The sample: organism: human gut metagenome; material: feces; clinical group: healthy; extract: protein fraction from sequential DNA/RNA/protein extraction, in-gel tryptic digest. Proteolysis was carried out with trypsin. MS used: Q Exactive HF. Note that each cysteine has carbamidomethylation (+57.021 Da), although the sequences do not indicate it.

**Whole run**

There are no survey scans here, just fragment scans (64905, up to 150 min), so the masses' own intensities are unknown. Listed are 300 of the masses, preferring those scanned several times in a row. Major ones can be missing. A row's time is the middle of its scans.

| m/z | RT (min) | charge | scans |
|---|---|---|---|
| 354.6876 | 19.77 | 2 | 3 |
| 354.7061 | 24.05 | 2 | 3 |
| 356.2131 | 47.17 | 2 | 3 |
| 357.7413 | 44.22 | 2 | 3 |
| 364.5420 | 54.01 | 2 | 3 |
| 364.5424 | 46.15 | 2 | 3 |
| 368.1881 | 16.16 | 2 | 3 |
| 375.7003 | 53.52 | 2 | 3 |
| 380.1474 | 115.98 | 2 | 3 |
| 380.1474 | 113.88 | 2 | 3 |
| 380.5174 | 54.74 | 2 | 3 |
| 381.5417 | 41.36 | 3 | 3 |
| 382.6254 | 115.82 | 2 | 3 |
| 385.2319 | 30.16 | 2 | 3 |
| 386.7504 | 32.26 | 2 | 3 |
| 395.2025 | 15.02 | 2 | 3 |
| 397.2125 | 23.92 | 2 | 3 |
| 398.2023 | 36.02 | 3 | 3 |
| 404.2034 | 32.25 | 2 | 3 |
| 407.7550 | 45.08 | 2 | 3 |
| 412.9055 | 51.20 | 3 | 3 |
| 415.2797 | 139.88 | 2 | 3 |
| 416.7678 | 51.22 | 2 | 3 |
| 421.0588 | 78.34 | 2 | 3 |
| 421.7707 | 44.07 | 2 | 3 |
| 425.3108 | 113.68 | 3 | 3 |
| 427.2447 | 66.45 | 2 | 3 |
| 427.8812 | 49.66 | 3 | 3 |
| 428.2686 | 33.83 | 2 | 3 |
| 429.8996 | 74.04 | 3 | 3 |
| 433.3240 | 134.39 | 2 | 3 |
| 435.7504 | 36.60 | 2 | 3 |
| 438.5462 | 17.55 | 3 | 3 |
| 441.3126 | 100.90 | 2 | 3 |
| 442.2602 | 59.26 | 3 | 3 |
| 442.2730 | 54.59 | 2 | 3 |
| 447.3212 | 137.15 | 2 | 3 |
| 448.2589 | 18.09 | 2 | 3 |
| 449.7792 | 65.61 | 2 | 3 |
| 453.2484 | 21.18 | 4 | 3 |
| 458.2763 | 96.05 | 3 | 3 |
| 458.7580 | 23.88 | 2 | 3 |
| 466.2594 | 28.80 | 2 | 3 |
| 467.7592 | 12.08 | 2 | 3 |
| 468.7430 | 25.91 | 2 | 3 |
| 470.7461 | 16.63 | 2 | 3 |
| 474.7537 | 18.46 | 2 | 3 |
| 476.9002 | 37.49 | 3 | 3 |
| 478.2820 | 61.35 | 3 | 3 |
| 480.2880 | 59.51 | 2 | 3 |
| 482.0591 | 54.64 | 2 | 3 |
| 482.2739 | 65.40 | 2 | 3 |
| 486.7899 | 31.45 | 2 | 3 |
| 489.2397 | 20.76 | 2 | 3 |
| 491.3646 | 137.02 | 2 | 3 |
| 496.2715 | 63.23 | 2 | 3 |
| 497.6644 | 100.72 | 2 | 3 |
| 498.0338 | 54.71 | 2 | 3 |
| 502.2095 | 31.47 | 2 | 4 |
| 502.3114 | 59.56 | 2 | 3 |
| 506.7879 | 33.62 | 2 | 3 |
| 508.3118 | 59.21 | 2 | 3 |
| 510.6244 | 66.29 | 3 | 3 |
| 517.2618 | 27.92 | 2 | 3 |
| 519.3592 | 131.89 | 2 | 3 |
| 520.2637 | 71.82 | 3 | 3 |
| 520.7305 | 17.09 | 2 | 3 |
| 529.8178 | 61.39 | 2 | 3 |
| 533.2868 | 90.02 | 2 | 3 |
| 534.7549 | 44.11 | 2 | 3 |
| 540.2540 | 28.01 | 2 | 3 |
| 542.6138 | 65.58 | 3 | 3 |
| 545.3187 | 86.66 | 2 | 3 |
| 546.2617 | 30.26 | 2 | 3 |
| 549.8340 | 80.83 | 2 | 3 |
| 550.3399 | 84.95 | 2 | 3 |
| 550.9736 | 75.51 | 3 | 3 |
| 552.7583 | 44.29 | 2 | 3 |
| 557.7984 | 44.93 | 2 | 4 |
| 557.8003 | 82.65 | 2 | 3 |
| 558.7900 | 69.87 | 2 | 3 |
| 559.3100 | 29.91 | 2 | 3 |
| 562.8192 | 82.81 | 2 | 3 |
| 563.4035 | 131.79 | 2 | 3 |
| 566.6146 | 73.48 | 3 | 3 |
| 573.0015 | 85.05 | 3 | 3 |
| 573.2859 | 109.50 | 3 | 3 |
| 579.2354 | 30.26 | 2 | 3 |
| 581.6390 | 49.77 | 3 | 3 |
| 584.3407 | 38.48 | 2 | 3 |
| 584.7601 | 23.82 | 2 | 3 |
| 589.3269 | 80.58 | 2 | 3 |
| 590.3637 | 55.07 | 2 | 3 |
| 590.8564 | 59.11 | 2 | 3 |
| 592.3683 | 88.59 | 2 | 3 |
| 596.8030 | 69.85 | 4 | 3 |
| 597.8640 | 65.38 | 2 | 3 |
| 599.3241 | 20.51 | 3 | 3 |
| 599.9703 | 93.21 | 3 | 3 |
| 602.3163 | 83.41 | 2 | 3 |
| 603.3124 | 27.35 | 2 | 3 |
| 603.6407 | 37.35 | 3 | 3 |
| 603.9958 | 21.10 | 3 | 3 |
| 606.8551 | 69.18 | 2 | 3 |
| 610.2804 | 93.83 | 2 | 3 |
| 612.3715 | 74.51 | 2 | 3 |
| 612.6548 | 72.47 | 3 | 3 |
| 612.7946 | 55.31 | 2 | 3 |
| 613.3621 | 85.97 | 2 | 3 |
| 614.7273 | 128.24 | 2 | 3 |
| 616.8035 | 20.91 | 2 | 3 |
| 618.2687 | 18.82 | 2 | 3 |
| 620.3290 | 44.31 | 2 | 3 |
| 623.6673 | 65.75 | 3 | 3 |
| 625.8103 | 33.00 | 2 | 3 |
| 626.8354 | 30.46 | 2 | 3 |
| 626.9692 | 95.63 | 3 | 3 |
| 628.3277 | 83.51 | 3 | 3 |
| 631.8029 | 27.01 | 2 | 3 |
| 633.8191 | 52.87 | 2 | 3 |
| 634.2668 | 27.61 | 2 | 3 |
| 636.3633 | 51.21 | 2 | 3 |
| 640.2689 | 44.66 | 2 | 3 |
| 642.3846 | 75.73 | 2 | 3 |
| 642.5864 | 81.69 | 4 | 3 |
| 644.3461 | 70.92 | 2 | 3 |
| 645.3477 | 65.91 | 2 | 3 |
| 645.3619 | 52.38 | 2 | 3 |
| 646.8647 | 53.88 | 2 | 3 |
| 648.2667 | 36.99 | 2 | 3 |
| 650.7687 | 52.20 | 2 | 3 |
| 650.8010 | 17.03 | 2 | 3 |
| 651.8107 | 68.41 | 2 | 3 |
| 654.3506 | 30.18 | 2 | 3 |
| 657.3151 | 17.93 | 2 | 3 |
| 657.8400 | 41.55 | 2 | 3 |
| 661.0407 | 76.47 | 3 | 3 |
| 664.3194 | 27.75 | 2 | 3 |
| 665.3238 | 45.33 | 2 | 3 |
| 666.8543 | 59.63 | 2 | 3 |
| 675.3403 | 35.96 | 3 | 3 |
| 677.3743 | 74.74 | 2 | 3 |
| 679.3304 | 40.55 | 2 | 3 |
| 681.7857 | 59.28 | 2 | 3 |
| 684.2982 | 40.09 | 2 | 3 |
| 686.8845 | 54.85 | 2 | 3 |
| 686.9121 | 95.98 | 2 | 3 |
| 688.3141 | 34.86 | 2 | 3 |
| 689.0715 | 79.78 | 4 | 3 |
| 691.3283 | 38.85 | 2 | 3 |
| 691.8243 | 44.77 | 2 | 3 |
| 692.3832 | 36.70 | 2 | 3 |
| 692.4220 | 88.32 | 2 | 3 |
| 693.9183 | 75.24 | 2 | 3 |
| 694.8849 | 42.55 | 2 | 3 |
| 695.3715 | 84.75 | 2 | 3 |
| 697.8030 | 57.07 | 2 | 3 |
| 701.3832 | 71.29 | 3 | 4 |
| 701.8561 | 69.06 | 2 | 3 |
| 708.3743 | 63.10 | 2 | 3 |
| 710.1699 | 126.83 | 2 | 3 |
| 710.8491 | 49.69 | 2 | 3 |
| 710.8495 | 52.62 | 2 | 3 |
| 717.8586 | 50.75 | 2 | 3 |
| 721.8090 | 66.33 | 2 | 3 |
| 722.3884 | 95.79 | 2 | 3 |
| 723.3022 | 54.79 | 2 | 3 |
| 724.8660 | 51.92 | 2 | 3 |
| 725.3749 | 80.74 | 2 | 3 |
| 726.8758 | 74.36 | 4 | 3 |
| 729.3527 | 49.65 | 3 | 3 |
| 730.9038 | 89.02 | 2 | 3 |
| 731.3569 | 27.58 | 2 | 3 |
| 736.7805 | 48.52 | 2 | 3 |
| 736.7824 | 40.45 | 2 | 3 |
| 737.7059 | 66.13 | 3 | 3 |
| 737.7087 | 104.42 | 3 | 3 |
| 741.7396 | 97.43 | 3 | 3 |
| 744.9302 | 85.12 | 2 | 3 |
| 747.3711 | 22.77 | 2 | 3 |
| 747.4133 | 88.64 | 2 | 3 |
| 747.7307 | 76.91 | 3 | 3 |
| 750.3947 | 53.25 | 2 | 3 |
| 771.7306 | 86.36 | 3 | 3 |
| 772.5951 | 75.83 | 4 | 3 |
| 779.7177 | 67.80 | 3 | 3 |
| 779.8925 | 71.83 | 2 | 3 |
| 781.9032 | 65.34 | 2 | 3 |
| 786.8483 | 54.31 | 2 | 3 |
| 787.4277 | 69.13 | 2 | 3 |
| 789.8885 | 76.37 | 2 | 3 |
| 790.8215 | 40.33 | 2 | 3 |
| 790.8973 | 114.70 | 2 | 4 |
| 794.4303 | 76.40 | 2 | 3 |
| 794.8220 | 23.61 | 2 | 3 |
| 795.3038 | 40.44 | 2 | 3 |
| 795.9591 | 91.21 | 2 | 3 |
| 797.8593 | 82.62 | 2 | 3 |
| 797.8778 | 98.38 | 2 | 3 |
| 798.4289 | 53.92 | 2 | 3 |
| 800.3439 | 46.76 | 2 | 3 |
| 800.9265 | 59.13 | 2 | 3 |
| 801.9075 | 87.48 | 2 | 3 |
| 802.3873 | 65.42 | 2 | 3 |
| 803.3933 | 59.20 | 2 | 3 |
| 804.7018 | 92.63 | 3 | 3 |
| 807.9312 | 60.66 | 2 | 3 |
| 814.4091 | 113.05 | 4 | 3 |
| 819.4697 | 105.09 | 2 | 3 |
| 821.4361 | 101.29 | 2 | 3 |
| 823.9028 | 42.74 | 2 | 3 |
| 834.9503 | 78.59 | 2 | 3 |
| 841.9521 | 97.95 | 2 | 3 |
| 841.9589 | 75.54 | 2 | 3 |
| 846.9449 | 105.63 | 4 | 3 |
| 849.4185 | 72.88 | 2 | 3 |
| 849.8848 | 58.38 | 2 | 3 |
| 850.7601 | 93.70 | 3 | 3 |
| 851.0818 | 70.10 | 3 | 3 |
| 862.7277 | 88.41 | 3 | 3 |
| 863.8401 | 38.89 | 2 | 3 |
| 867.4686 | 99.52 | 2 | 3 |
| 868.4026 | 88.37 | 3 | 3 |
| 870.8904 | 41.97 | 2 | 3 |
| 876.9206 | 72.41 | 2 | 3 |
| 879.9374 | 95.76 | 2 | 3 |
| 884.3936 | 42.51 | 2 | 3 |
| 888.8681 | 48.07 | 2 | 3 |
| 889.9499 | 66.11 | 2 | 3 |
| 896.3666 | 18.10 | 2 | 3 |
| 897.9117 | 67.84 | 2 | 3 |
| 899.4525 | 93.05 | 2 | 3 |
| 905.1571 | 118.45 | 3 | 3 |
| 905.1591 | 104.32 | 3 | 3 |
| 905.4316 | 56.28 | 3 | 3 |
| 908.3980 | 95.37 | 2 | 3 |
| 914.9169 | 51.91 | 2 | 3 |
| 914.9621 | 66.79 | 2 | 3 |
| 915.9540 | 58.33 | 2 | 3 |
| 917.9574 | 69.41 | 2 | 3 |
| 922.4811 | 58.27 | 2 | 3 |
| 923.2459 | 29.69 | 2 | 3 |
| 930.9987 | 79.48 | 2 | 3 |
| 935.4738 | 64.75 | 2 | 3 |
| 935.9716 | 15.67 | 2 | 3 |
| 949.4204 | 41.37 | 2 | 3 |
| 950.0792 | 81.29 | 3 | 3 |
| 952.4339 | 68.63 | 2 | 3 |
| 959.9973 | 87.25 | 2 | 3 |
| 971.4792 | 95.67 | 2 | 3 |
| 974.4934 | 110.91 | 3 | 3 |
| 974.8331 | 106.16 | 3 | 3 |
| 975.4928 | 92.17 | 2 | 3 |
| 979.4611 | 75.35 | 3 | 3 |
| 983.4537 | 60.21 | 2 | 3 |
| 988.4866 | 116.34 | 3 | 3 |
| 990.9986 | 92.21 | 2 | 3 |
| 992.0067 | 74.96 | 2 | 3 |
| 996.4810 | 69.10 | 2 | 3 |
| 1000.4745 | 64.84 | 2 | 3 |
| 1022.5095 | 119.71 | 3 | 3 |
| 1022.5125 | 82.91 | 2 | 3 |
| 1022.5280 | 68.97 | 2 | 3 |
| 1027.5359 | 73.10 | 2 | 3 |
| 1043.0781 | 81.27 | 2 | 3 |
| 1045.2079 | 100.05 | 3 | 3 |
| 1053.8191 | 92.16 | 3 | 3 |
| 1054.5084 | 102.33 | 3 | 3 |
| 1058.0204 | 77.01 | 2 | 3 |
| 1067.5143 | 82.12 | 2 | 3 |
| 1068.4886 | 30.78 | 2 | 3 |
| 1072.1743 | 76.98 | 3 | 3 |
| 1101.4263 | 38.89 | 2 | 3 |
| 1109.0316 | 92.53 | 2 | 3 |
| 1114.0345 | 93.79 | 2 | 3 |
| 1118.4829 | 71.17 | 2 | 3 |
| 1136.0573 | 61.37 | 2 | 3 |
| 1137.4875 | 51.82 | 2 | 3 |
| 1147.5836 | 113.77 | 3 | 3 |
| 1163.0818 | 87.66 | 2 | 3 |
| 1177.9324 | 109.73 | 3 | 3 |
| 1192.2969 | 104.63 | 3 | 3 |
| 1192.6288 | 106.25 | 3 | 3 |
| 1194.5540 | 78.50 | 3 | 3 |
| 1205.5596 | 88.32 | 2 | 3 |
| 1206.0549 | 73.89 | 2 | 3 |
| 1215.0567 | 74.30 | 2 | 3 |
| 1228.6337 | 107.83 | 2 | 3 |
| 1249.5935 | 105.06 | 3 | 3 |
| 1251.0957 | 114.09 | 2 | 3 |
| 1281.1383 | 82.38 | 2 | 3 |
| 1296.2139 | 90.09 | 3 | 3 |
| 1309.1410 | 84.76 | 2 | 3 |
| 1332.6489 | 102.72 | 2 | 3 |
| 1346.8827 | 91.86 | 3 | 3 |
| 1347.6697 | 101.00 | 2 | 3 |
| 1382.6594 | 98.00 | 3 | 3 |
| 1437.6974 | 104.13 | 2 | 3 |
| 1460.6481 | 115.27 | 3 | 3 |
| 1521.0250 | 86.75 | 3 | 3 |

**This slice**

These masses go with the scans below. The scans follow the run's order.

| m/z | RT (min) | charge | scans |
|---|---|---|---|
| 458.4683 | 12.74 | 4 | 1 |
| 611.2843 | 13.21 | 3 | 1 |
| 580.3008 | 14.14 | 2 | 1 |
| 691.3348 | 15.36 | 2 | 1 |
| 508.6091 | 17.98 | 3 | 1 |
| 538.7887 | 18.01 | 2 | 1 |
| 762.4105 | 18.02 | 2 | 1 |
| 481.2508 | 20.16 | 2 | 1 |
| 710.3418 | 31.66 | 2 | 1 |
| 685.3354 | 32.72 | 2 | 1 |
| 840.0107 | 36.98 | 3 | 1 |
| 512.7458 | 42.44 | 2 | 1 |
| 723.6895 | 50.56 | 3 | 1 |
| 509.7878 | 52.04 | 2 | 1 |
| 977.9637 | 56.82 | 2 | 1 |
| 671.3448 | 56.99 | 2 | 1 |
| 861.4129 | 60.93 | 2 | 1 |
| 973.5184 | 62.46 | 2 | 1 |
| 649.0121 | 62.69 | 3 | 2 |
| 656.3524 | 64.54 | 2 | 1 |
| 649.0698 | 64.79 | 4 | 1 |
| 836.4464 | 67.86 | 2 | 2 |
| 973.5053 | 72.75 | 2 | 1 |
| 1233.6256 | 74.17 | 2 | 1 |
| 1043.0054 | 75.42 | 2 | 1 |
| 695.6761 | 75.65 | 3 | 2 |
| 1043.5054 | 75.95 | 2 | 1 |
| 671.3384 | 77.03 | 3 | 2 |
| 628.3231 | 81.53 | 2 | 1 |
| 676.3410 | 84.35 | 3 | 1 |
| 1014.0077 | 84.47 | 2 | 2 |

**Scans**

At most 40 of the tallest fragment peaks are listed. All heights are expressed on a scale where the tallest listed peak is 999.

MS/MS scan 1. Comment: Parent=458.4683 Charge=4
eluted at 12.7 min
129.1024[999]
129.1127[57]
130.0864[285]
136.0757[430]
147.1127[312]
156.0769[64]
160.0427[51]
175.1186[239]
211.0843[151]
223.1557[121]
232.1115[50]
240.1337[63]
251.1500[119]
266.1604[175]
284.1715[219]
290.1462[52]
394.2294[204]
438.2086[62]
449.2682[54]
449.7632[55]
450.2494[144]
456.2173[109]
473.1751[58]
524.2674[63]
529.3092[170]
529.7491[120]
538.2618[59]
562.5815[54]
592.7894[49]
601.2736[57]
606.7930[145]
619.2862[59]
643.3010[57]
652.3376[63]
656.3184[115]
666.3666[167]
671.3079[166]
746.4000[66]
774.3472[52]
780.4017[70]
Peak labels: 147.1127: y1 +K, 284.1715: y2 +H, 456.2173: y4 +GD, 619.2862: y5 +Y, 538.2618: b9(2+), 606.7930: b10(2+) +H, 774.3472: b13(2+) +YGD, 129.1024: y1-18, 130.0864: y1-17, 266.1604: y2-18, 438.2086: y4-18, 601.2736: y5-18, 240.1337: b2-18, 529.7491: b9-17(2+), 473.1751: internal HYGD, 129.1127: R immonium, 136.0757: Y immonium
Top candidate: KENGETRPYHYGDHK
Match probability: 90%

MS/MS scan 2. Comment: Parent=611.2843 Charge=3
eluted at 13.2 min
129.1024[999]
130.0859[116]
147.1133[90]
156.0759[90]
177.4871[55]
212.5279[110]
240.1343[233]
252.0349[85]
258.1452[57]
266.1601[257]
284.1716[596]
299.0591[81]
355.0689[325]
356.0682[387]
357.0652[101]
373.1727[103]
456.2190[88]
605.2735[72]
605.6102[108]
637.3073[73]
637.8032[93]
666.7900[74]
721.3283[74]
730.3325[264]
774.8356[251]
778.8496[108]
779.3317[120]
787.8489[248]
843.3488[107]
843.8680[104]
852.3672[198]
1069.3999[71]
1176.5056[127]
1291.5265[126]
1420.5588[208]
Against scan 1, the neutral mass is about 0.99 Da heavier. Shared peaks include that scan's y1, y2 and y4. Moved by the same mass, divided by the ion's charge: scan 1's b13(2+) to 774.8356.
Peak labels: 147.1133: y1 +K, 284.1716: y2 +H, 456.2190: y4 +GD, 637.3073: y10(2+), 730.3325: y12(2+) +GE, 787.8489: y13(2+) +N(deam), 852.3672: y14(2+) +E, 258.1452: b2 +KE, 373.1727: b3 +N(deam), 774.8356: b13(2+), 129.1024: y1-18, 130.0859: y1-17, 266.1601: y2-18, 721.3283: y12-18(2+), 778.8496: y13-18(2+), 779.3317: y13-17(2+), 843.8680: y14-17(2+), 240.1343: b2-18, 605.2735: prec-18(3+), 605.6102: prec-17(3+), 637.8032: y10(2+)+i
Top candidate: KEN(deam)GETRPYHYGDHK
Match probability: 99%

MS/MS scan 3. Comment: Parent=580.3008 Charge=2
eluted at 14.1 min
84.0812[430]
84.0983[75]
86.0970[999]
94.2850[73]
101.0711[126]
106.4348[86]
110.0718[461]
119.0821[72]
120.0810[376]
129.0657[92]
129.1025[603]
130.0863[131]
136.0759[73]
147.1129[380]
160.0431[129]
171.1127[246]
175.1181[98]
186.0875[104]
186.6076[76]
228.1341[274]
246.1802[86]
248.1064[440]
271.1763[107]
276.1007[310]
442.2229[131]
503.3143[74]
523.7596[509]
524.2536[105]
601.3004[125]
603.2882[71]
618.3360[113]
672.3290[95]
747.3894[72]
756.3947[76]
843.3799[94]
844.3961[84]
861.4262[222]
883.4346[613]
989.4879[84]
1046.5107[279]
Peak labels: no assignments
Top candidate: none found

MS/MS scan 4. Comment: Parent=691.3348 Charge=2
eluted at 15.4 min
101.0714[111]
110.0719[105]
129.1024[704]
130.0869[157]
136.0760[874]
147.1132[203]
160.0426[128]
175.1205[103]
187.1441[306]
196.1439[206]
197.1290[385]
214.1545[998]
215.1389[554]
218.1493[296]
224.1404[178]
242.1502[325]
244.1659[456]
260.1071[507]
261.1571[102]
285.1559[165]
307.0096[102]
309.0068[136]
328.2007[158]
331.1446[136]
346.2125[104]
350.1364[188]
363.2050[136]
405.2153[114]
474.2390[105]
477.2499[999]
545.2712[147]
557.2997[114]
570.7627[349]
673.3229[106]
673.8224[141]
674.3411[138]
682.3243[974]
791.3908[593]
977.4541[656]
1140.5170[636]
Peak labels: 147.1132: y1 +K, 261.1571: y2 +N, 791.3908: y7, 977.4541: y9 +GE, 1140.5170: y10 +Y, 570.7627: y10(2+), 242.1502: b2 +QL, 405.2153: b3 +Y, 129.1024: y1-18, 130.0869: y1-17, 557.2997: y5-18, 224.1404: b2-18, 101.0714: a1, 214.1545: a2, 682.3243: prec-18(2+), 350.1364: internal YGE, 136.0760: Y immonium
Top candidate: QLYGESEGKENK
Match probability: 75%

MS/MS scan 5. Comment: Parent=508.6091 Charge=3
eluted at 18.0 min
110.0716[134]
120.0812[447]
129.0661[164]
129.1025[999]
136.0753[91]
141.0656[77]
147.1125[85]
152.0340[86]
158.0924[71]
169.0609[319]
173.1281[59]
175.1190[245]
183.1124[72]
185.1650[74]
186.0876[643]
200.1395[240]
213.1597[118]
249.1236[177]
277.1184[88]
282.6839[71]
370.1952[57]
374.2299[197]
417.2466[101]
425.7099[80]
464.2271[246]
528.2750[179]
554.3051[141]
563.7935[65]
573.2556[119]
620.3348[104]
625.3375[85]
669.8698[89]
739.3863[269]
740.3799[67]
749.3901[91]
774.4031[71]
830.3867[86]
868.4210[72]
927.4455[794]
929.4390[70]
Peak labels: 175.1190: y1 +R, 573.2556: y4 +TCH, 830.3867: y7 +GTV, 927.4455: y8 +P, 464.2271: y8(2+), 528.2750: y9(2+) +K, 563.7935: y10(2+) +A, 620.3348: y11(2+) +L, 669.8698: y12(2+) +V, 186.0876: b2 +GQ, 169.0609: b2-17, 158.0924: a2, 185.1650: internal VL-28, 200.1395: internal AK, 213.1597: internal VL, 110.0716: H immonium
Top candidate: GQVLAKPGTVTCHR
Match probability: 99%

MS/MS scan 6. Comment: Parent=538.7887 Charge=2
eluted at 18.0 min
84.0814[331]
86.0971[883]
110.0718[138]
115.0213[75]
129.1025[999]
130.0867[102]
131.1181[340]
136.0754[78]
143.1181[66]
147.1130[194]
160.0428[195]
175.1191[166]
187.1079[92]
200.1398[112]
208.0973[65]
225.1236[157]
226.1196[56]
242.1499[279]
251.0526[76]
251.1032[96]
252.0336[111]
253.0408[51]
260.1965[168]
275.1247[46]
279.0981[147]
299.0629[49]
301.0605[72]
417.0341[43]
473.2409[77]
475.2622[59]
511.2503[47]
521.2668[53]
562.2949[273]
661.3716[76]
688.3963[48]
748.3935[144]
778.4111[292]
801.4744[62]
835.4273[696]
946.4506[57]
Peak labels: 175.1191: y1 +R, 475.2622: y5, 562.2949: y6 +S, 748.3935: y8 +SV, 835.4273: y9 +S, 242.1499: b2 +LQ, 946.4506: y10-17, 473.2409: y10-18(2+), 225.1236: b2-17, 187.1079: internal SV, 86.0971: L/I immonium
Top candidate: LQSSVSSAAAR
Match probability: 99%

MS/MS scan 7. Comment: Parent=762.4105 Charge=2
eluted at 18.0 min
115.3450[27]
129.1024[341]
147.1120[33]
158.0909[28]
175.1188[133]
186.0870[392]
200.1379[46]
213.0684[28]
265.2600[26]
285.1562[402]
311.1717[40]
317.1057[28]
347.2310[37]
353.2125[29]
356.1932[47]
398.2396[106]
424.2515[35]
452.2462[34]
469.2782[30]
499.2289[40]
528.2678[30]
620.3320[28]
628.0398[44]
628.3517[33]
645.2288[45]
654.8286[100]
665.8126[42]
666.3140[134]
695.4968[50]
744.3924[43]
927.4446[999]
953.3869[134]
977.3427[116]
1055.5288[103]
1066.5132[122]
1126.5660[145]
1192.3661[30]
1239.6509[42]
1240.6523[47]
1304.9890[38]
The same neutral mass as scan 5, in a different charge state and at about the same time. The peaks in common include that scan's b2, y1, y8, y9(2+) and y11(2+).
Peak labels: 175.1188: y1 +R, 927.4446: y8, 1055.5288: y9 +K, 528.2678: y9(2+), 1126.5660: y10 +A, 1239.6509: y11 +L, 620.3320: y11(2+), 186.0870: b2 +GQ, 285.1562: b3 +V, 398.2396: b4 +L, 469.2782: b5 +A, 452.2462: b5-17, 158.0909: a2, 200.1379: internal AK, 1240.6523: y11+i
Top candidate: GQVLAKPGTVTCHR
Match probability: 90%

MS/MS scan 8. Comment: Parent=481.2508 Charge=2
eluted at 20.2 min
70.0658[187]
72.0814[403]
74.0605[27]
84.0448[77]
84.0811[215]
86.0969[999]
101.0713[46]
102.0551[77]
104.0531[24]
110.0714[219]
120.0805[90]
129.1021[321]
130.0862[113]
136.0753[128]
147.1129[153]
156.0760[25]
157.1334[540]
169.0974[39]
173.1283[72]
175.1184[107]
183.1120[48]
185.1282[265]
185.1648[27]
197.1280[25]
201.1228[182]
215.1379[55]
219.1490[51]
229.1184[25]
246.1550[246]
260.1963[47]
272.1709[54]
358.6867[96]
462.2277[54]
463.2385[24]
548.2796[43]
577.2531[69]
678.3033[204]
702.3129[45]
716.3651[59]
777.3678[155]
Peak labels: 175.1184: y1 +R, 246.1550: y2 +A, 462.2277: y4 +TD, 577.2531: y5 +D, 678.3033: y6 +T, 777.3678: y7 +V, 185.1282: b2 +AI, 157.1334: a2, 173.1283: internal VT-28, 183.1120: internal VT-18, 201.1228: internal VT, 72.0814: V immonium, 74.0605: T immonium, 86.0969: L/I immonium
Top candidate: AIVTDTDAR
Match probability: 99%

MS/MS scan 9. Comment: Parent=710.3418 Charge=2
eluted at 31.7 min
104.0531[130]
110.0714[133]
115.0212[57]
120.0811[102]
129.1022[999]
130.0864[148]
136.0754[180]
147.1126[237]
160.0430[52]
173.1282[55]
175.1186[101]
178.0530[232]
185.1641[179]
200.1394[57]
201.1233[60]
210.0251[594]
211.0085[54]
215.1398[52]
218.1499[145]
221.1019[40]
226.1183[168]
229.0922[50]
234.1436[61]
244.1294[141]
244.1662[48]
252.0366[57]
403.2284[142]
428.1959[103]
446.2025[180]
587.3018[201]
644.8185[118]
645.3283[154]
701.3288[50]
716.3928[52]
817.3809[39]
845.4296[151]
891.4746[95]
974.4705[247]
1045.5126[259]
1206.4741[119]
Peak labels: 147.1126: y1 +K, 218.1499: y2 +A, 403.2284: y4 +NA, 716.3928: y7 +EAI, 845.4296: y8 +E, 974.4705: y9 +E, 1045.5126: y10 +A, 587.3018: y11(2+) +K, 644.8185: y12(2+) +D, 446.2025: b4, 129.1022: y1-18, 130.0864: y1-17, 200.1394: y2-18, 201.1233: y2-17, 428.1959: b4-18, 701.3288: prec-18(2+), 104.0531: M immonium
Top candidate: MDKAEEEAINAAK
Match probability: 99%

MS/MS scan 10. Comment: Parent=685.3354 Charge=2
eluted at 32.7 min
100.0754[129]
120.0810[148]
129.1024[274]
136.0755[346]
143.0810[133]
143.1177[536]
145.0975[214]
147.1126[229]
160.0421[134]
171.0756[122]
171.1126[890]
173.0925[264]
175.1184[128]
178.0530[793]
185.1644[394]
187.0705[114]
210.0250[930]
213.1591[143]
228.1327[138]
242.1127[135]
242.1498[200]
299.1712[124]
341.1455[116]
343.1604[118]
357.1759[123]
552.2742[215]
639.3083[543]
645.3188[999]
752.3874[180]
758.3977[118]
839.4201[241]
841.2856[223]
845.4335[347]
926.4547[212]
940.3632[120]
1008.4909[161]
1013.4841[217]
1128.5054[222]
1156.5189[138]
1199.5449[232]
Peak labels: 147.1126: y1 +K, 552.2742: y5, 639.3083: y6 +S, 752.3874: y7 +I, 839.4201: y8 +S, 926.4547: y9 +S, 1013.4841: y10 +S, 1128.5054: y11 +D, 1199.5449: y12 +A, 171.1126: b2 +VA, 242.1498: b3 +A, 357.1759: b4 +D, 129.1024: y1-18, 143.1177: a2, 120.0810: F immonium
Top candidate: VAADSSSISGSNFK
Match probability: 99%

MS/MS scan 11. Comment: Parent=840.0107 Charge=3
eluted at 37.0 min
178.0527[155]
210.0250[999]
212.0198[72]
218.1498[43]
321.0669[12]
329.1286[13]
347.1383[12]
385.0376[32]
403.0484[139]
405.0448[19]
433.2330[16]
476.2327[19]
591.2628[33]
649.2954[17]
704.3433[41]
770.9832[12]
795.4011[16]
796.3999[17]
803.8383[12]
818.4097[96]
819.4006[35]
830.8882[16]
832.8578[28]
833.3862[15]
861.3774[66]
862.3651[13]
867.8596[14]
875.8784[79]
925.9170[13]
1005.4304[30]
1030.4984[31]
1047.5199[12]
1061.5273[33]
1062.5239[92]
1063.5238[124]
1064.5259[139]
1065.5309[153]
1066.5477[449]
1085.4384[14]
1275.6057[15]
Peak labels: 218.1498: y2 +AK, 476.2327: y4 +EE, 591.2628: y5 +D, 704.3433: y6 +I, 1275.6057: y11, 875.8784: y16(2+), 1005.4304: y18(2+) +CV, 347.1383: b4, 329.1286: b4-18
Top candidate: GMGTCCVSGCGNDNDVKIDEEAK isolated at M+2
Match probability: 90%

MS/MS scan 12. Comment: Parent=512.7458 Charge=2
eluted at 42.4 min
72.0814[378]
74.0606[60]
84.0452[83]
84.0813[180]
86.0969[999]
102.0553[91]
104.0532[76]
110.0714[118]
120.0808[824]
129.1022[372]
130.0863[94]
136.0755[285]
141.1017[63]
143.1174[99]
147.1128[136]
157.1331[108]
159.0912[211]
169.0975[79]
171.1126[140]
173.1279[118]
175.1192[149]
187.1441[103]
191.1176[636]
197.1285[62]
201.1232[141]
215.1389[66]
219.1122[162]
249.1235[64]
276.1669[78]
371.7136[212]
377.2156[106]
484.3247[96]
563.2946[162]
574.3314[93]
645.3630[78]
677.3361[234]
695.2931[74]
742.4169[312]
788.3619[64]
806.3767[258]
Peak labels: 175.1192: y1 +R, 276.1669: y2 +T, 377.2156: y3 +T, 563.2946: y4 +W, 677.3361: y5 +N, 806.3767: y6 +E, 219.1122: b2 +AF, 788.3619: y6-18, 191.1176: a2, 74.0606: T immonium, 84.0452: E-18 immonium, 102.0553: E immonium, 120.0808: F immonium, 159.0912: W immonium
Top candidate: AFENWTTR
Match probability: 99%

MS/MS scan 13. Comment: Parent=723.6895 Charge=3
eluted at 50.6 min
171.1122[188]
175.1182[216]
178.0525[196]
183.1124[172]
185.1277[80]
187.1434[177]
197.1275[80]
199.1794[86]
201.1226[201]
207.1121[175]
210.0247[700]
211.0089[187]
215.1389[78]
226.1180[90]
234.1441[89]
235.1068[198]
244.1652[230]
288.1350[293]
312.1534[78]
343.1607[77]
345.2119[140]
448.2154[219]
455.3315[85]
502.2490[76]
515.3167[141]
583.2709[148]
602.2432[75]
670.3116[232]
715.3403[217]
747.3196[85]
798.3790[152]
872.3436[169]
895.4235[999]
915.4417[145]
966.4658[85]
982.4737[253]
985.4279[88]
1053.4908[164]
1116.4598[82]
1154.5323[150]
Peak labels: 175.1182: y1 +R, 670.3116: y6, 798.3790: y7 +Q, 895.4235: y8 +P, 448.2154: y8(2+), 966.4658: y9 +A, 1053.4908: y10 +S, 1154.5323: y11 +T, 602.2432: b5, 915.4417: b8 +IIS
Top candidate: DDKDQIISVTSAPQSGYSTR isolated at M+1
Match probability: 90%

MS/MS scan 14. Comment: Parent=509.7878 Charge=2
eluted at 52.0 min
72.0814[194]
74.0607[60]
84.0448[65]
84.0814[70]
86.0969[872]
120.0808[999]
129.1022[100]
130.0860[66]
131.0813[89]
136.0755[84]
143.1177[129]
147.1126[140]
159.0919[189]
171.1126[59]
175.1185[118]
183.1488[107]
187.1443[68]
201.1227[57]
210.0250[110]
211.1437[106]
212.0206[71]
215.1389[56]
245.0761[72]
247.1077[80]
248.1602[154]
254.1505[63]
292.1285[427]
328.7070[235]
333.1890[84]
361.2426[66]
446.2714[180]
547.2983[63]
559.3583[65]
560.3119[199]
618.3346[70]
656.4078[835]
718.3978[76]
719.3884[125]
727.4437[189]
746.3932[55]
Peak labels: 175.1185: y1 +R, 333.1890: y3 +GT, 446.2714: y4 +I, 559.3583: y5 +I, 656.4078: y6 +P, 328.7070: y6(2+), 727.4437: y7 +A, 292.1285: b3 +SGF, 143.1177: internal IG-28, 171.1126: internal IG, 183.1488: internal PI-28, 211.1437: internal PI, 74.0607: T immonium, 86.0969: L/I immonium, 120.0808: F immonium
Top candidate: SGFAPIIGTR
Match probability: 99%

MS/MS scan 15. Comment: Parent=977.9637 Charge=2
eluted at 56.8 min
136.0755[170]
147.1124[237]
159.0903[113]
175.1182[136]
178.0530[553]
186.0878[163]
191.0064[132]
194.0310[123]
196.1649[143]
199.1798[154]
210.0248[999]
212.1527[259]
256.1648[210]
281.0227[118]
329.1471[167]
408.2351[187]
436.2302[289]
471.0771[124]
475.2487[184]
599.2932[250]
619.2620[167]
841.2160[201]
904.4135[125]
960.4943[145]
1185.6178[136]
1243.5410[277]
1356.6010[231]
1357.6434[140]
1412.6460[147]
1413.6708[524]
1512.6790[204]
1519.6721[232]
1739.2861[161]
Peak labels: 147.1124: y1 +K, 1243.5410: y10, 186.0878: b2 +AN, 436.2302: b4 +LH, 599.2932: b5 +Y, 408.2351: a4, 136.0755: Y immonium
Top candidate: ANLHYLCTEYGCVNLK
Match probability: 60%
Also possible: ANIHYLCTEYGCVNLK, probability 25%
The sequence fits with Ile and with Leu.

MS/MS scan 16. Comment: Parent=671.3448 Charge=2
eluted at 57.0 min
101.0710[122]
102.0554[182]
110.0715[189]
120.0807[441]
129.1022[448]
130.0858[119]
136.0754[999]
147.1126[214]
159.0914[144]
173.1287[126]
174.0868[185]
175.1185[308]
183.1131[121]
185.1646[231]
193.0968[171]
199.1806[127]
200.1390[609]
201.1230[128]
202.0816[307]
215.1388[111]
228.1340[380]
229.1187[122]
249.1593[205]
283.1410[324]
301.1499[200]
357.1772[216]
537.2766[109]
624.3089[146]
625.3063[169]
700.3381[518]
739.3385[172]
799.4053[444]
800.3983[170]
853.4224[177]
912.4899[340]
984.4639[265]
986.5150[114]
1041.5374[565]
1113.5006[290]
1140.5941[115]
Peak labels: 175.1185: y1 +R, 537.2766: y4 +QYA, 700.3381: y5 +Y, 799.4053: y6 +V, 912.4899: y7 +L, 1041.5374: y8 +E, 1140.5941: y9 +V, 202.0816: b2 +NS, 301.1499: b3 +V, 283.1410: b3-18, 174.0868: a2, 201.1230: internal VE-28, 229.1187: internal VE, 101.0710: Q immonium, 102.0554: E immonium, 136.0754: Y immonium
Top candidate: NSVELVYQYAR
Match probability: 99%

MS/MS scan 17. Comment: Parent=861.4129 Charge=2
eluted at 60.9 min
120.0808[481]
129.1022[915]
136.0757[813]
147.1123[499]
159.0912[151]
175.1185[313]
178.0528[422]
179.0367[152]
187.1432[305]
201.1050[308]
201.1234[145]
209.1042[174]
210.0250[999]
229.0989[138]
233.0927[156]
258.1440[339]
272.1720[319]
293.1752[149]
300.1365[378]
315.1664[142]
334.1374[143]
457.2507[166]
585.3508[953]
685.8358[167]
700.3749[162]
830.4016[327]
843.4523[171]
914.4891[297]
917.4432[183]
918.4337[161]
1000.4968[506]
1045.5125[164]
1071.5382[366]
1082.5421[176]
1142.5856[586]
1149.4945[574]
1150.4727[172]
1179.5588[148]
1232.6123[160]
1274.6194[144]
Peak labels: 147.1123: y1 +K, 830.4016: y7, 1000.4968: y9 +GL, 1071.5382: y10 +A, 1142.5856: y11 +A, 685.8358: y13(2+) +PM, 129.1022: y1-18, 201.1234: y2-17, 233.0927: b2-18, 334.1374: b3-18, 300.1365: internal PMA, 136.0757: Y immonium
Top candidate: YSTPMAAGLTYNYAAK
Match probability: 90%

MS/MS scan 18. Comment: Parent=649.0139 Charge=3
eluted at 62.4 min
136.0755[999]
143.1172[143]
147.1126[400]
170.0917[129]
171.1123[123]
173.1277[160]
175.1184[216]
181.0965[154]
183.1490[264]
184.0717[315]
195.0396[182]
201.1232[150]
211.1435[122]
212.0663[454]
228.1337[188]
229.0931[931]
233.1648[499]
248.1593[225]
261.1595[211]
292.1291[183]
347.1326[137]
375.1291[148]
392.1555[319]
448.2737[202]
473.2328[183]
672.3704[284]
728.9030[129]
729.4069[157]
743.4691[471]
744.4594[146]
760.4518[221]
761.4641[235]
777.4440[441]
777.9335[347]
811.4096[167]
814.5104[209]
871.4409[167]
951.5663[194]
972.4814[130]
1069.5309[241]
Peak labels: 147.1126: y1 +K, 248.1593: y2 +T, 448.2737: y4 +SL, 743.4691: y7 +PVV, 814.5104: y8 +A, 951.5663: y9 +H, 672.3704: y13(2+), 728.9030: y14(2+) +I, 777.4440: y15(2+) +P, 229.0931: b2 +NN, 392.1555: b3 +Y, 212.0663: b2-17, 375.1291: b3-17, 143.1172: internal IG-28, 171.1123: internal IG, 173.1277: internal SL-28, 183.1490: internal PI-28, 201.1232: internal SL, 211.1435: internal PI, 136.0755: Y immonium, 729.4069: y14(2+)+i
Top candidate: NNYPIGSTFHAPVVSLTK
Match probability: 99%

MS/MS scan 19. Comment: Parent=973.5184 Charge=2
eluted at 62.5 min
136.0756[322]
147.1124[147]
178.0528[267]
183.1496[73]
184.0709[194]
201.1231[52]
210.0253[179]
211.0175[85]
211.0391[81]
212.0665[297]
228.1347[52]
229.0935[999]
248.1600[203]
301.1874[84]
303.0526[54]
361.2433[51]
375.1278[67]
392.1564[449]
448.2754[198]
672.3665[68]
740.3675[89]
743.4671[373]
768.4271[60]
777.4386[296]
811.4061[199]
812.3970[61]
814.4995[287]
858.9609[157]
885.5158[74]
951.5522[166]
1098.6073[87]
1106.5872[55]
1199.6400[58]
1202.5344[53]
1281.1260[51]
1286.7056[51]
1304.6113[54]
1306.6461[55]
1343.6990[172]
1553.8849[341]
Peak labels: 147.1124: y1 +K, 248.1600: y2 +T, 361.2433: y3 +L, 448.2754: y4 +S, 743.4671: y7 +PVV, 814.4995: y8 +A, 951.5522: y9 +H, 1286.7056: y12 +STF, 672.3665: y13(2+) +G, 1553.8849: y15 +PI, 777.4386: y15(2+), 858.9609: y16(2+) +Y, 229.0935: b2 +NN, 392.1564: b3 +Y, 768.4271: y15-18(2+), 212.0665: b2-17, 375.1278: b3-17, 740.3675: b14-18(2+), 201.1231: internal SL, 136.0756: Y immonium
Top candidate: NNYPIGSTFHAPVVSLTK isolated at M+1
Match probability: 99%

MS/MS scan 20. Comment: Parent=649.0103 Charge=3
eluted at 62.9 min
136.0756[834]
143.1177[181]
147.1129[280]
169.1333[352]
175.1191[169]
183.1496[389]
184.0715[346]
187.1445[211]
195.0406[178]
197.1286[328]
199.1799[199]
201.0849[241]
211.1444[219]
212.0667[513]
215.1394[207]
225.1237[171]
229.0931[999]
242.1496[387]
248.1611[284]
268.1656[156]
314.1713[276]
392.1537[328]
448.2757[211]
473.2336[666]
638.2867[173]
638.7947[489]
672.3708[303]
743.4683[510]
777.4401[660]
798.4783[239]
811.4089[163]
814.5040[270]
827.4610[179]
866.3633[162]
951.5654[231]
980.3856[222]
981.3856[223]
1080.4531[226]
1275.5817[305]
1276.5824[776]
Same precursor as scan 18. The peaks in common include scan 18's y1, y2, y4, y7, y8, y9, y13(2+) and y15(2+).
Peak labels: 147.1129: y1 +K, 248.1611: y2 +T, 448.2757: y4 +SL, 743.4683: y7 +PVV, 814.5040: y8 +A, 951.5654: y9 +H, 672.3708: y13(2+), 777.4401: y15(2+) +PI, 229.0931: b2 +NN, 392.1537: b3 +Y, 212.0667: b2-17, 169.1333: internal PV-28, 183.1496: internal PI-28, 187.1445: internal LT-28, 197.1286: internal PV, 211.1444: internal PI, 215.1394: internal LT, 268.1656: internal PIG, 136.0756: Y immonium
Top candidate: NNYPIGSTFHAPVVSLTK
Match probability: 99%

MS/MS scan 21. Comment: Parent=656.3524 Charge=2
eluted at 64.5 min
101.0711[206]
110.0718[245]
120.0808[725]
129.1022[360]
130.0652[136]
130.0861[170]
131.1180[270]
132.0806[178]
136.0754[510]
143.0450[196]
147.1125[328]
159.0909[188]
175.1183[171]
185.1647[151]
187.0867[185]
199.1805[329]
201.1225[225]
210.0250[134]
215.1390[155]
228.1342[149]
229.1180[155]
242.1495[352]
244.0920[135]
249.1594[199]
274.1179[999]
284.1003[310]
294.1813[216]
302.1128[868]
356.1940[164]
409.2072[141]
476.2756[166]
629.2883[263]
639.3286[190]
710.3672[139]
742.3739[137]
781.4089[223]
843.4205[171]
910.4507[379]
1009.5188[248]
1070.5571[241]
Peak labels: 147.1125: y1 +K, 294.1813: y2 +F, 409.2072: y3 +D, 629.2883: y5 +GY, 742.3739: y6 +I, 843.4205: y7 +T, 1070.5571: y9 +NL, 242.1495: b2 +IQ, 356.1940: b3 +N, 129.1022: y1-18, 130.0861: y1-17, 101.0711: Q immonium, 120.0808: F immonium, 136.0754: Y immonium
Top candidate: IQNLTIGYDFK
Match probability: 99%

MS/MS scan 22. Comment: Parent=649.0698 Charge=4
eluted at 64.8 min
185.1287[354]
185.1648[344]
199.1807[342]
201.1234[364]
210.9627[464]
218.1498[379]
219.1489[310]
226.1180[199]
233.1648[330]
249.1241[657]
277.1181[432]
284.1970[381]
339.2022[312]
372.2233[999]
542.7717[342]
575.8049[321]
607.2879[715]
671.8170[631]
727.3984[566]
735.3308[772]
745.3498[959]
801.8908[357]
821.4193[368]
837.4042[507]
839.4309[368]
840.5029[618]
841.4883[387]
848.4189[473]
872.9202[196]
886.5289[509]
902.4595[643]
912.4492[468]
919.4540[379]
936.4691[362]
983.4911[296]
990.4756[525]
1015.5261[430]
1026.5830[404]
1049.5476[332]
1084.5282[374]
Peak labels: 218.1498: y2 +AK, 912.4492: y8, 983.4911: y9 +A, 1084.5282: y10 +T, 542.7717: y10(2+), 607.2879: y11(2+) +E, 671.8170: y12(2+) +E, 745.3498: y13(2+) +F, 801.8908: y14(2+) +I, 837.4042: y15(2+) +A, 872.9202: y16(2+) +A, 735.3308: b6, 848.4189: b7 +L, 919.4540: b8 +A, 990.4756: b9 +A, 201.1234: y2-17, 185.1287: internal LA, 249.1241: internal FE-28, 277.1181: internal FE
Top candidate: KEGYEQLAAIFEETAGNEKEHAK isolated at M+1
Match probability: 99%

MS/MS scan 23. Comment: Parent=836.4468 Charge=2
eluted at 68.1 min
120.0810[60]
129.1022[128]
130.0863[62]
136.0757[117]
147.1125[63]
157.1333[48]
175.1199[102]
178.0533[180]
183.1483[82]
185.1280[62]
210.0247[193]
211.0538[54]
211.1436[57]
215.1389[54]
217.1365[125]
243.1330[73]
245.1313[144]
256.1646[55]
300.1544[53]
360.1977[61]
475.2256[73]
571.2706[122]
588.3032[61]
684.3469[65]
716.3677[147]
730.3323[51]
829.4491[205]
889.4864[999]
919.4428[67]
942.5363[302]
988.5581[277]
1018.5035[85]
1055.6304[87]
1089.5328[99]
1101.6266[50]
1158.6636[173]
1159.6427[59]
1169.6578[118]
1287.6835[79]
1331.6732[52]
Peak labels: no assignments
Top candidate: no reliable match

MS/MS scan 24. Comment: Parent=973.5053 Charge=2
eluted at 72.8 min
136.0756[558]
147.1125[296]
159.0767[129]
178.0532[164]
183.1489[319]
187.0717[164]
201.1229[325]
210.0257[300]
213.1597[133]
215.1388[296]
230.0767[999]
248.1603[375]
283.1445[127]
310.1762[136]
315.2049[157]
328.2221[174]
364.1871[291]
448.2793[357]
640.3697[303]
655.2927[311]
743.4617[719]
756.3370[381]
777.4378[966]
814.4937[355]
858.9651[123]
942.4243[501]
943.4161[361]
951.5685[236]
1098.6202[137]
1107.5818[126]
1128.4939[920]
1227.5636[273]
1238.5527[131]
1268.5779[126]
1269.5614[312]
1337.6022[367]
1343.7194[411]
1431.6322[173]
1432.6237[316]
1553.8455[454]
Compared with scan 18, the neutral mass is about 0.98 Da heavier. The peaks in common include that scan's y1, y2, y4, y7, y8, y9 and y15(2+). Shifted by that mass: that scan's b2 to 230.0767.
Peak labels: 147.1125: y1 +K, 248.1603: y2 +T, 448.2793: y4 +SL, 743.4617: y7 +PVV, 814.4937: y8 +A, 951.5685: y9 +H, 1098.6202: y10 +F, 1343.7194: y13 +GST, 1553.8455: y15 +PI, 777.4378: y15(2+), 858.9651: y16(2+) +Y, 230.0767: b2 +NN(deam), 201.1229: internal SL, 215.1388: internal LT, 136.0756: Y immonium
Top candidate: NN(deam)YPIGSTFHAPVVSLTK
Match probability: 65%
Also possible: N(deam)NYPIGSTFHAPVVSLTK, probability 25%

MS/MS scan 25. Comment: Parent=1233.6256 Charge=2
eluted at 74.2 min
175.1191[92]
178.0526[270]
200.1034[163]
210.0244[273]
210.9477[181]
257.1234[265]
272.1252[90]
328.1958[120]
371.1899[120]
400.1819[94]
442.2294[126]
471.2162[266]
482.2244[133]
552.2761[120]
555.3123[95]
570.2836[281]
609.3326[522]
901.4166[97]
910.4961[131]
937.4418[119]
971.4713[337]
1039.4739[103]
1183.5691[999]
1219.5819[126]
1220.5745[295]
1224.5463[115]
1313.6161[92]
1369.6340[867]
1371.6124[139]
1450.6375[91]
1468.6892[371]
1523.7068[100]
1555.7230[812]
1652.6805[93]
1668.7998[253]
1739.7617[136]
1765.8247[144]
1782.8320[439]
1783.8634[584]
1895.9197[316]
Peak labels: 609.3326: y5, 971.4713: y8 +FNT, 1183.5691: y10 +PD, 1369.6340: y12 +GE, 1468.6892: y13 +V, 1555.7230: y14 +S, 1668.7998: y15 +L, 1782.8320: y16 +N, 1895.9197: y17 +I, 200.1034: b2 +AQ, 257.1234: b3 +G, 471.2162: b5 +VD, 570.2836: b6 +V, 910.4961: b9 +INL, 1765.8247: y16-17, 552.2761: b6-18, 371.1899: internal GVDV, 400.1819: internal QGVD, 442.2294: internal DVIN
Top candidate: AQGVDVINLSVGEPDFNTPDHIK isolated at M+1
Match probability: 99%

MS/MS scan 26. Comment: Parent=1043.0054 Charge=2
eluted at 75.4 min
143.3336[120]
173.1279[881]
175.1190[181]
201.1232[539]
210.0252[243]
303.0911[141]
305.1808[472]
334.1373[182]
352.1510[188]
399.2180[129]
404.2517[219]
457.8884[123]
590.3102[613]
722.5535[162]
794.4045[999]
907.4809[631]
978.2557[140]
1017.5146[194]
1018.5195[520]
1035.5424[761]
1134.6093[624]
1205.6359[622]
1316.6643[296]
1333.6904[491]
Peak labels: 305.1808: y3 +SAK, 404.2517: y4 +V, 590.3102: y6 +GE, 794.4045: y8 +GF, 907.4809: y9 +L, 1035.5424: y10 +Q, 1134.6093: y11 +V, 1205.6359: y12 +A, 1333.6904: y13 +Q, 201.1232: b2 +TV, 1018.5195: y10-17, 1316.6643: y13-17, 173.1279: a2, 334.1373: internal FGE
Top candidate: TVESDGYQAVQLGFGEVSAK
Match probability: 90%

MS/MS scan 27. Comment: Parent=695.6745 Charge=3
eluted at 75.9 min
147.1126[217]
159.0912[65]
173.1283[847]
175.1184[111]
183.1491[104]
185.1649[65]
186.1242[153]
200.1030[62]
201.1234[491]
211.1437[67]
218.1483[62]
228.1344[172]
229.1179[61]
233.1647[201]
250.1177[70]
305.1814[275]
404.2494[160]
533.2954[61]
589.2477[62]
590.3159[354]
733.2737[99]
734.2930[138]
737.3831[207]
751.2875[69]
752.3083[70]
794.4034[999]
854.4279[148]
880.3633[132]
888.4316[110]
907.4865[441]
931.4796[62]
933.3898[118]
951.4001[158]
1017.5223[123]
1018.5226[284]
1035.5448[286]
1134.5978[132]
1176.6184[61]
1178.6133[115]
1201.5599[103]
Same neutral mass as scan 26, in a different charge state and at about the same time. The peaks in common include that scan's b2, y3, y4, y6, y8, y9, y10 and y11.
Peak labels: 147.1126: y1 +K, 218.1483: y2 +A, 305.1814: y3 +S, 404.2494: y4 +V, 533.2954: y5 +E, 590.3159: y6 +G, 737.3831: y7 +F, 794.4034: y8 +G, 907.4865: y9 +L, 1035.5448: y10 +Q, 1134.5978: y11 +V, 201.1234: b2 +TV, 589.2477: b6, 752.3083: b7 +Y, 880.3633: b8 +Q, 951.4001: b9 +A, 1017.5223: y10-18, 1018.5226: y10-17, 734.2930: b7-18, 933.3898: b9-18, 173.1283: a2, 200.1030: internal QA, 228.1344: internal VQ, 229.1179: internal VE
Top candidate: TVESDGYQAVQLGFGEVSAK
Match probability: 99%

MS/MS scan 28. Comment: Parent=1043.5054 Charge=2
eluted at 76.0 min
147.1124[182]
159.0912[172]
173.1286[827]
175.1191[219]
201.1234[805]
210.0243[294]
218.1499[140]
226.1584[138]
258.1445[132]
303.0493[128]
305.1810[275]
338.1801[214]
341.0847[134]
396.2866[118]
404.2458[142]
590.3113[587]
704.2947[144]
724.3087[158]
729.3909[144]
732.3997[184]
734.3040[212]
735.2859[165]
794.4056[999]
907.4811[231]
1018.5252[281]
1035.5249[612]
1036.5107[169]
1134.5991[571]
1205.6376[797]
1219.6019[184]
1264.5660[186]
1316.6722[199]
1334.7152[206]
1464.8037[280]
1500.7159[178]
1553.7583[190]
Peak labels: 147.1124: y1 +K, 218.1499: y2 +A, 305.1810: y3 +S, 404.2458: y4 +V, 590.3113: y6 +GE, 794.4056: y8 +GF, 907.4811: y9 +L, 1134.5991: y11 +VQ, 1205.6376: y12 +A, 201.1234: b2 +TV, 1018.5252: y10-17, 1316.6722: y13-17, 734.3040: b7-18, 173.1286: a2, 258.1445: internal VSA
Top candidate: TVESDGYQAVQLGFGEVSAK isolated at M+1
Match probability: 85%
Also possible: TVESDGYQ(deam)AVQLGFGEVSAK, probability 15%
Either deamidation, or the instrument picked a heavier isotope.

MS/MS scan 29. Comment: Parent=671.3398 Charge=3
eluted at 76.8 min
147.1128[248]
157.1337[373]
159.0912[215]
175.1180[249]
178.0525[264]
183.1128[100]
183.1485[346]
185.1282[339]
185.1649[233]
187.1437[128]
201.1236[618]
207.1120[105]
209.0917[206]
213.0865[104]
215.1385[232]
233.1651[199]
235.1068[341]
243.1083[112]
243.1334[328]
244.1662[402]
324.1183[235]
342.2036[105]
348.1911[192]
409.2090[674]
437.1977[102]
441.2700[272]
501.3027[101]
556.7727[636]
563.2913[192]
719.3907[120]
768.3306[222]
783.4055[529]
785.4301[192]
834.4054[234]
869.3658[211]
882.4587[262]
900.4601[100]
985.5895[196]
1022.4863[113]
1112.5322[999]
Peak labels: 147.1128: y1 +K, 244.1662: y2 +P, 501.3027: y5 +GVT, 785.4301: y7 +FH, 900.4601: y8 +D, 1112.5322: y10 +PD, 556.7727: y10(2+), 834.4054: b15(2+), 209.0917: b2-17, 324.1183: b3-17, 783.4055: b7-18, 348.1911: internal IYA
Top candidate: QPDIYAIVPDDFHGVTPK
Match probability: 90%

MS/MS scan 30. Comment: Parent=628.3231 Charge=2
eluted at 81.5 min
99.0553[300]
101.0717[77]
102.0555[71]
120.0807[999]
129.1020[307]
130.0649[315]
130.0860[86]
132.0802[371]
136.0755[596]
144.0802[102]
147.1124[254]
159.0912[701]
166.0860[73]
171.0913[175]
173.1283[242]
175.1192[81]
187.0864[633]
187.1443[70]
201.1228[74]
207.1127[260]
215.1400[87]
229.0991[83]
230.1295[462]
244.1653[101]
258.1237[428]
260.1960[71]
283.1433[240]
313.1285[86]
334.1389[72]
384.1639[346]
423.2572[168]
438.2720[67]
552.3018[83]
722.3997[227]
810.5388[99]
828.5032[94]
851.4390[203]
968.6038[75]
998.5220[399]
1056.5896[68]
Peak labels: 147.1124: y1 +K, 260.1960: y2 +L, 423.2572: y3 +Y, 552.3018: y4 +E, 722.3997: y6 +GI, 851.4390: y7 +E, 998.5220: y8 +F, 258.1237: b2 +AW, 129.1020: y1-18, 130.0860: y1-17, 230.1295: a2, 334.1389: internal FEG, 102.0555: E immonium, 120.0807: F immonium, 136.0755: Y immonium, 159.0912: W immonium
Top candidate: AWFEGIEYLK
Match probability: 99%

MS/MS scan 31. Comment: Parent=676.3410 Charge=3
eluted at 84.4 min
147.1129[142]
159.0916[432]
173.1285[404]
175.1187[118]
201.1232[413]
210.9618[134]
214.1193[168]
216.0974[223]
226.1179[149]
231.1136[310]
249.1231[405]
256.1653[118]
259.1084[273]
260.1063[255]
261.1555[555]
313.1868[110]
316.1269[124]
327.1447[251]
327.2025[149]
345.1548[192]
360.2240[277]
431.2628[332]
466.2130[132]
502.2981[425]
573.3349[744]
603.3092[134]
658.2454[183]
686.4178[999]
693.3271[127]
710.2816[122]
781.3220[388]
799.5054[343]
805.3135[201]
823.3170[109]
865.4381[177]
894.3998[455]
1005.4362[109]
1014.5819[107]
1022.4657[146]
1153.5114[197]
Peak labels: 147.1129: y1 +K, 261.1555: y2 +N, 360.2240: y3 +V, 431.2628: y4 +A, 502.2981: y5 +A, 573.3349: y6 +A, 686.4178: y7 +L, 799.5054: y8 +I, 259.1084: b2-18, 316.1269: b3-18, 249.1231: a2, 214.1193: internal VN, 216.0974: internal SQ, 256.1653: internal LAA, 313.1868: internal AAAV, 327.2025: internal LAAA
Top candidate: EFGGSDTFATSQILAAAVNK
Match probability: 90%

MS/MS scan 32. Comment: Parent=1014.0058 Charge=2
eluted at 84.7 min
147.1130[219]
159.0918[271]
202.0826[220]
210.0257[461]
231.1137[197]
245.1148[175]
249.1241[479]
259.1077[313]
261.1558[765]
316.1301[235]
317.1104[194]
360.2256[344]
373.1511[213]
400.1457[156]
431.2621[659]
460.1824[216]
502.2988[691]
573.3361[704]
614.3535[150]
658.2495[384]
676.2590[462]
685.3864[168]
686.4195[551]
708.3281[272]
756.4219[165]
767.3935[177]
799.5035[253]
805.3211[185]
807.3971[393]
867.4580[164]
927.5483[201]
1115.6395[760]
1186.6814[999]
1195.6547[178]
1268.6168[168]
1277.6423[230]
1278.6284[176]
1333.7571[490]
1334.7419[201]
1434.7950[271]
Same neutral mass as scan 31, at another charge and at about the same time. Shared peaks include scan 31's y1, y2, y3, y4, y5, y6, y7 and y8.
Peak labels: 147.1130: y1 +K, 261.1558: y2 +N, 360.2256: y3 +V, 431.2621: y4 +A, 502.2988: y5 +A, 573.3361: y6 +A, 686.4195: y7 +L, 799.5035: y8 +I, 1115.6395: y11 +TSQ, 1186.6814: y12 +A, 1333.7571: y13 +F, 1434.7950: y14 +T, 259.1077: b2-18, 316.1301: b3-18, 373.1511: b4-18, 460.1824: b5-18, 676.2590: b7-18, 249.1241: a2, 202.0826: internal GGS, 317.1104: internal GGSD
Top candidate: EFGGSDTFATSQILAAAVNK
Match probability: 99%

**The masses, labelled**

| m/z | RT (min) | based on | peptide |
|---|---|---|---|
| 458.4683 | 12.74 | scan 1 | KENGETRPYHYGDHK |
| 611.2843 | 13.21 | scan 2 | KEN(deam)GETRPYHYGDHK |
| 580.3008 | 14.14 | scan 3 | not assigned |
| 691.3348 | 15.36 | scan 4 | QLYGESEGKENK (uncertain) |
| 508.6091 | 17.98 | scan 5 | GQVLAKPGTVTCHR |
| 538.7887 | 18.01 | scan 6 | LQSSVSSAAAR |
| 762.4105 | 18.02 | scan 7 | GQVLAKPGTVTCHR |
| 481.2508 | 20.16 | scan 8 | AIVTDTDAR |
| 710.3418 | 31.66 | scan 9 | MDKAEEEAINAAK |
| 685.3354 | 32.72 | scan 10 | VAADSSSISGSNFK |
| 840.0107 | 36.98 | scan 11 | GMGTCCVSGCGNDNDVKIDEEAK isolated at M+2 |
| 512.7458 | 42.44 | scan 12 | AFENWTTR |
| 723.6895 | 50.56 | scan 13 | DDKDQIISVTSAPQSGYSTR isolated at M+1 |
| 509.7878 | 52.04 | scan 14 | SGFAPIIGTR |
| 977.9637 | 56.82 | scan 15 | ANLHYLCTEYGCVNLK (I or L uncertain) |
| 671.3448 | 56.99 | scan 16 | NSVELVYQYAR |
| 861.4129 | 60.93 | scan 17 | YSTPMAAGLTYNYAAK |
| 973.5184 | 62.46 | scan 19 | NNYPIGSTFHAPVVSLTK isolated at M+1 |
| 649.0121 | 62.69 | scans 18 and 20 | NNYPIGSTFHAPVVSLTK |
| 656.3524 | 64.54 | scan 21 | IQNLTIGYDFK |
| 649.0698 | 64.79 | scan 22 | KEGYEQLAAIFEETAGNEKEHAK isolated at M+1 |
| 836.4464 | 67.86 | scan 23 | not assigned |
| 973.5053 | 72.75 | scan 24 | NN(deam)YPIGSTFHAPVVSLTK (uncertain) |
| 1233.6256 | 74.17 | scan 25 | AQGVDVINLSVGEPDFNTPDHIK isolated at M+1 |
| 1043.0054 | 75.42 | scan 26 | TVESDGYQAVQLGFGEVSAK |
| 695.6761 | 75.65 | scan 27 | TVESDGYQAVQLGFGEVSAK |
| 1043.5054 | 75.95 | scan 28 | TVESDGYQAVQLGFGEVSAK isolated at M+1 |
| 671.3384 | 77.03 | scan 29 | QPDIYAIVPDDFHGVTPK |
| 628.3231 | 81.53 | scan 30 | AWFEGIEYLK |
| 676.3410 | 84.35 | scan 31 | EFGGSDTFATSQILAAAVNK |
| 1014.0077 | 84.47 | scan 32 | EFGGSDTFATSQILAAAVNK |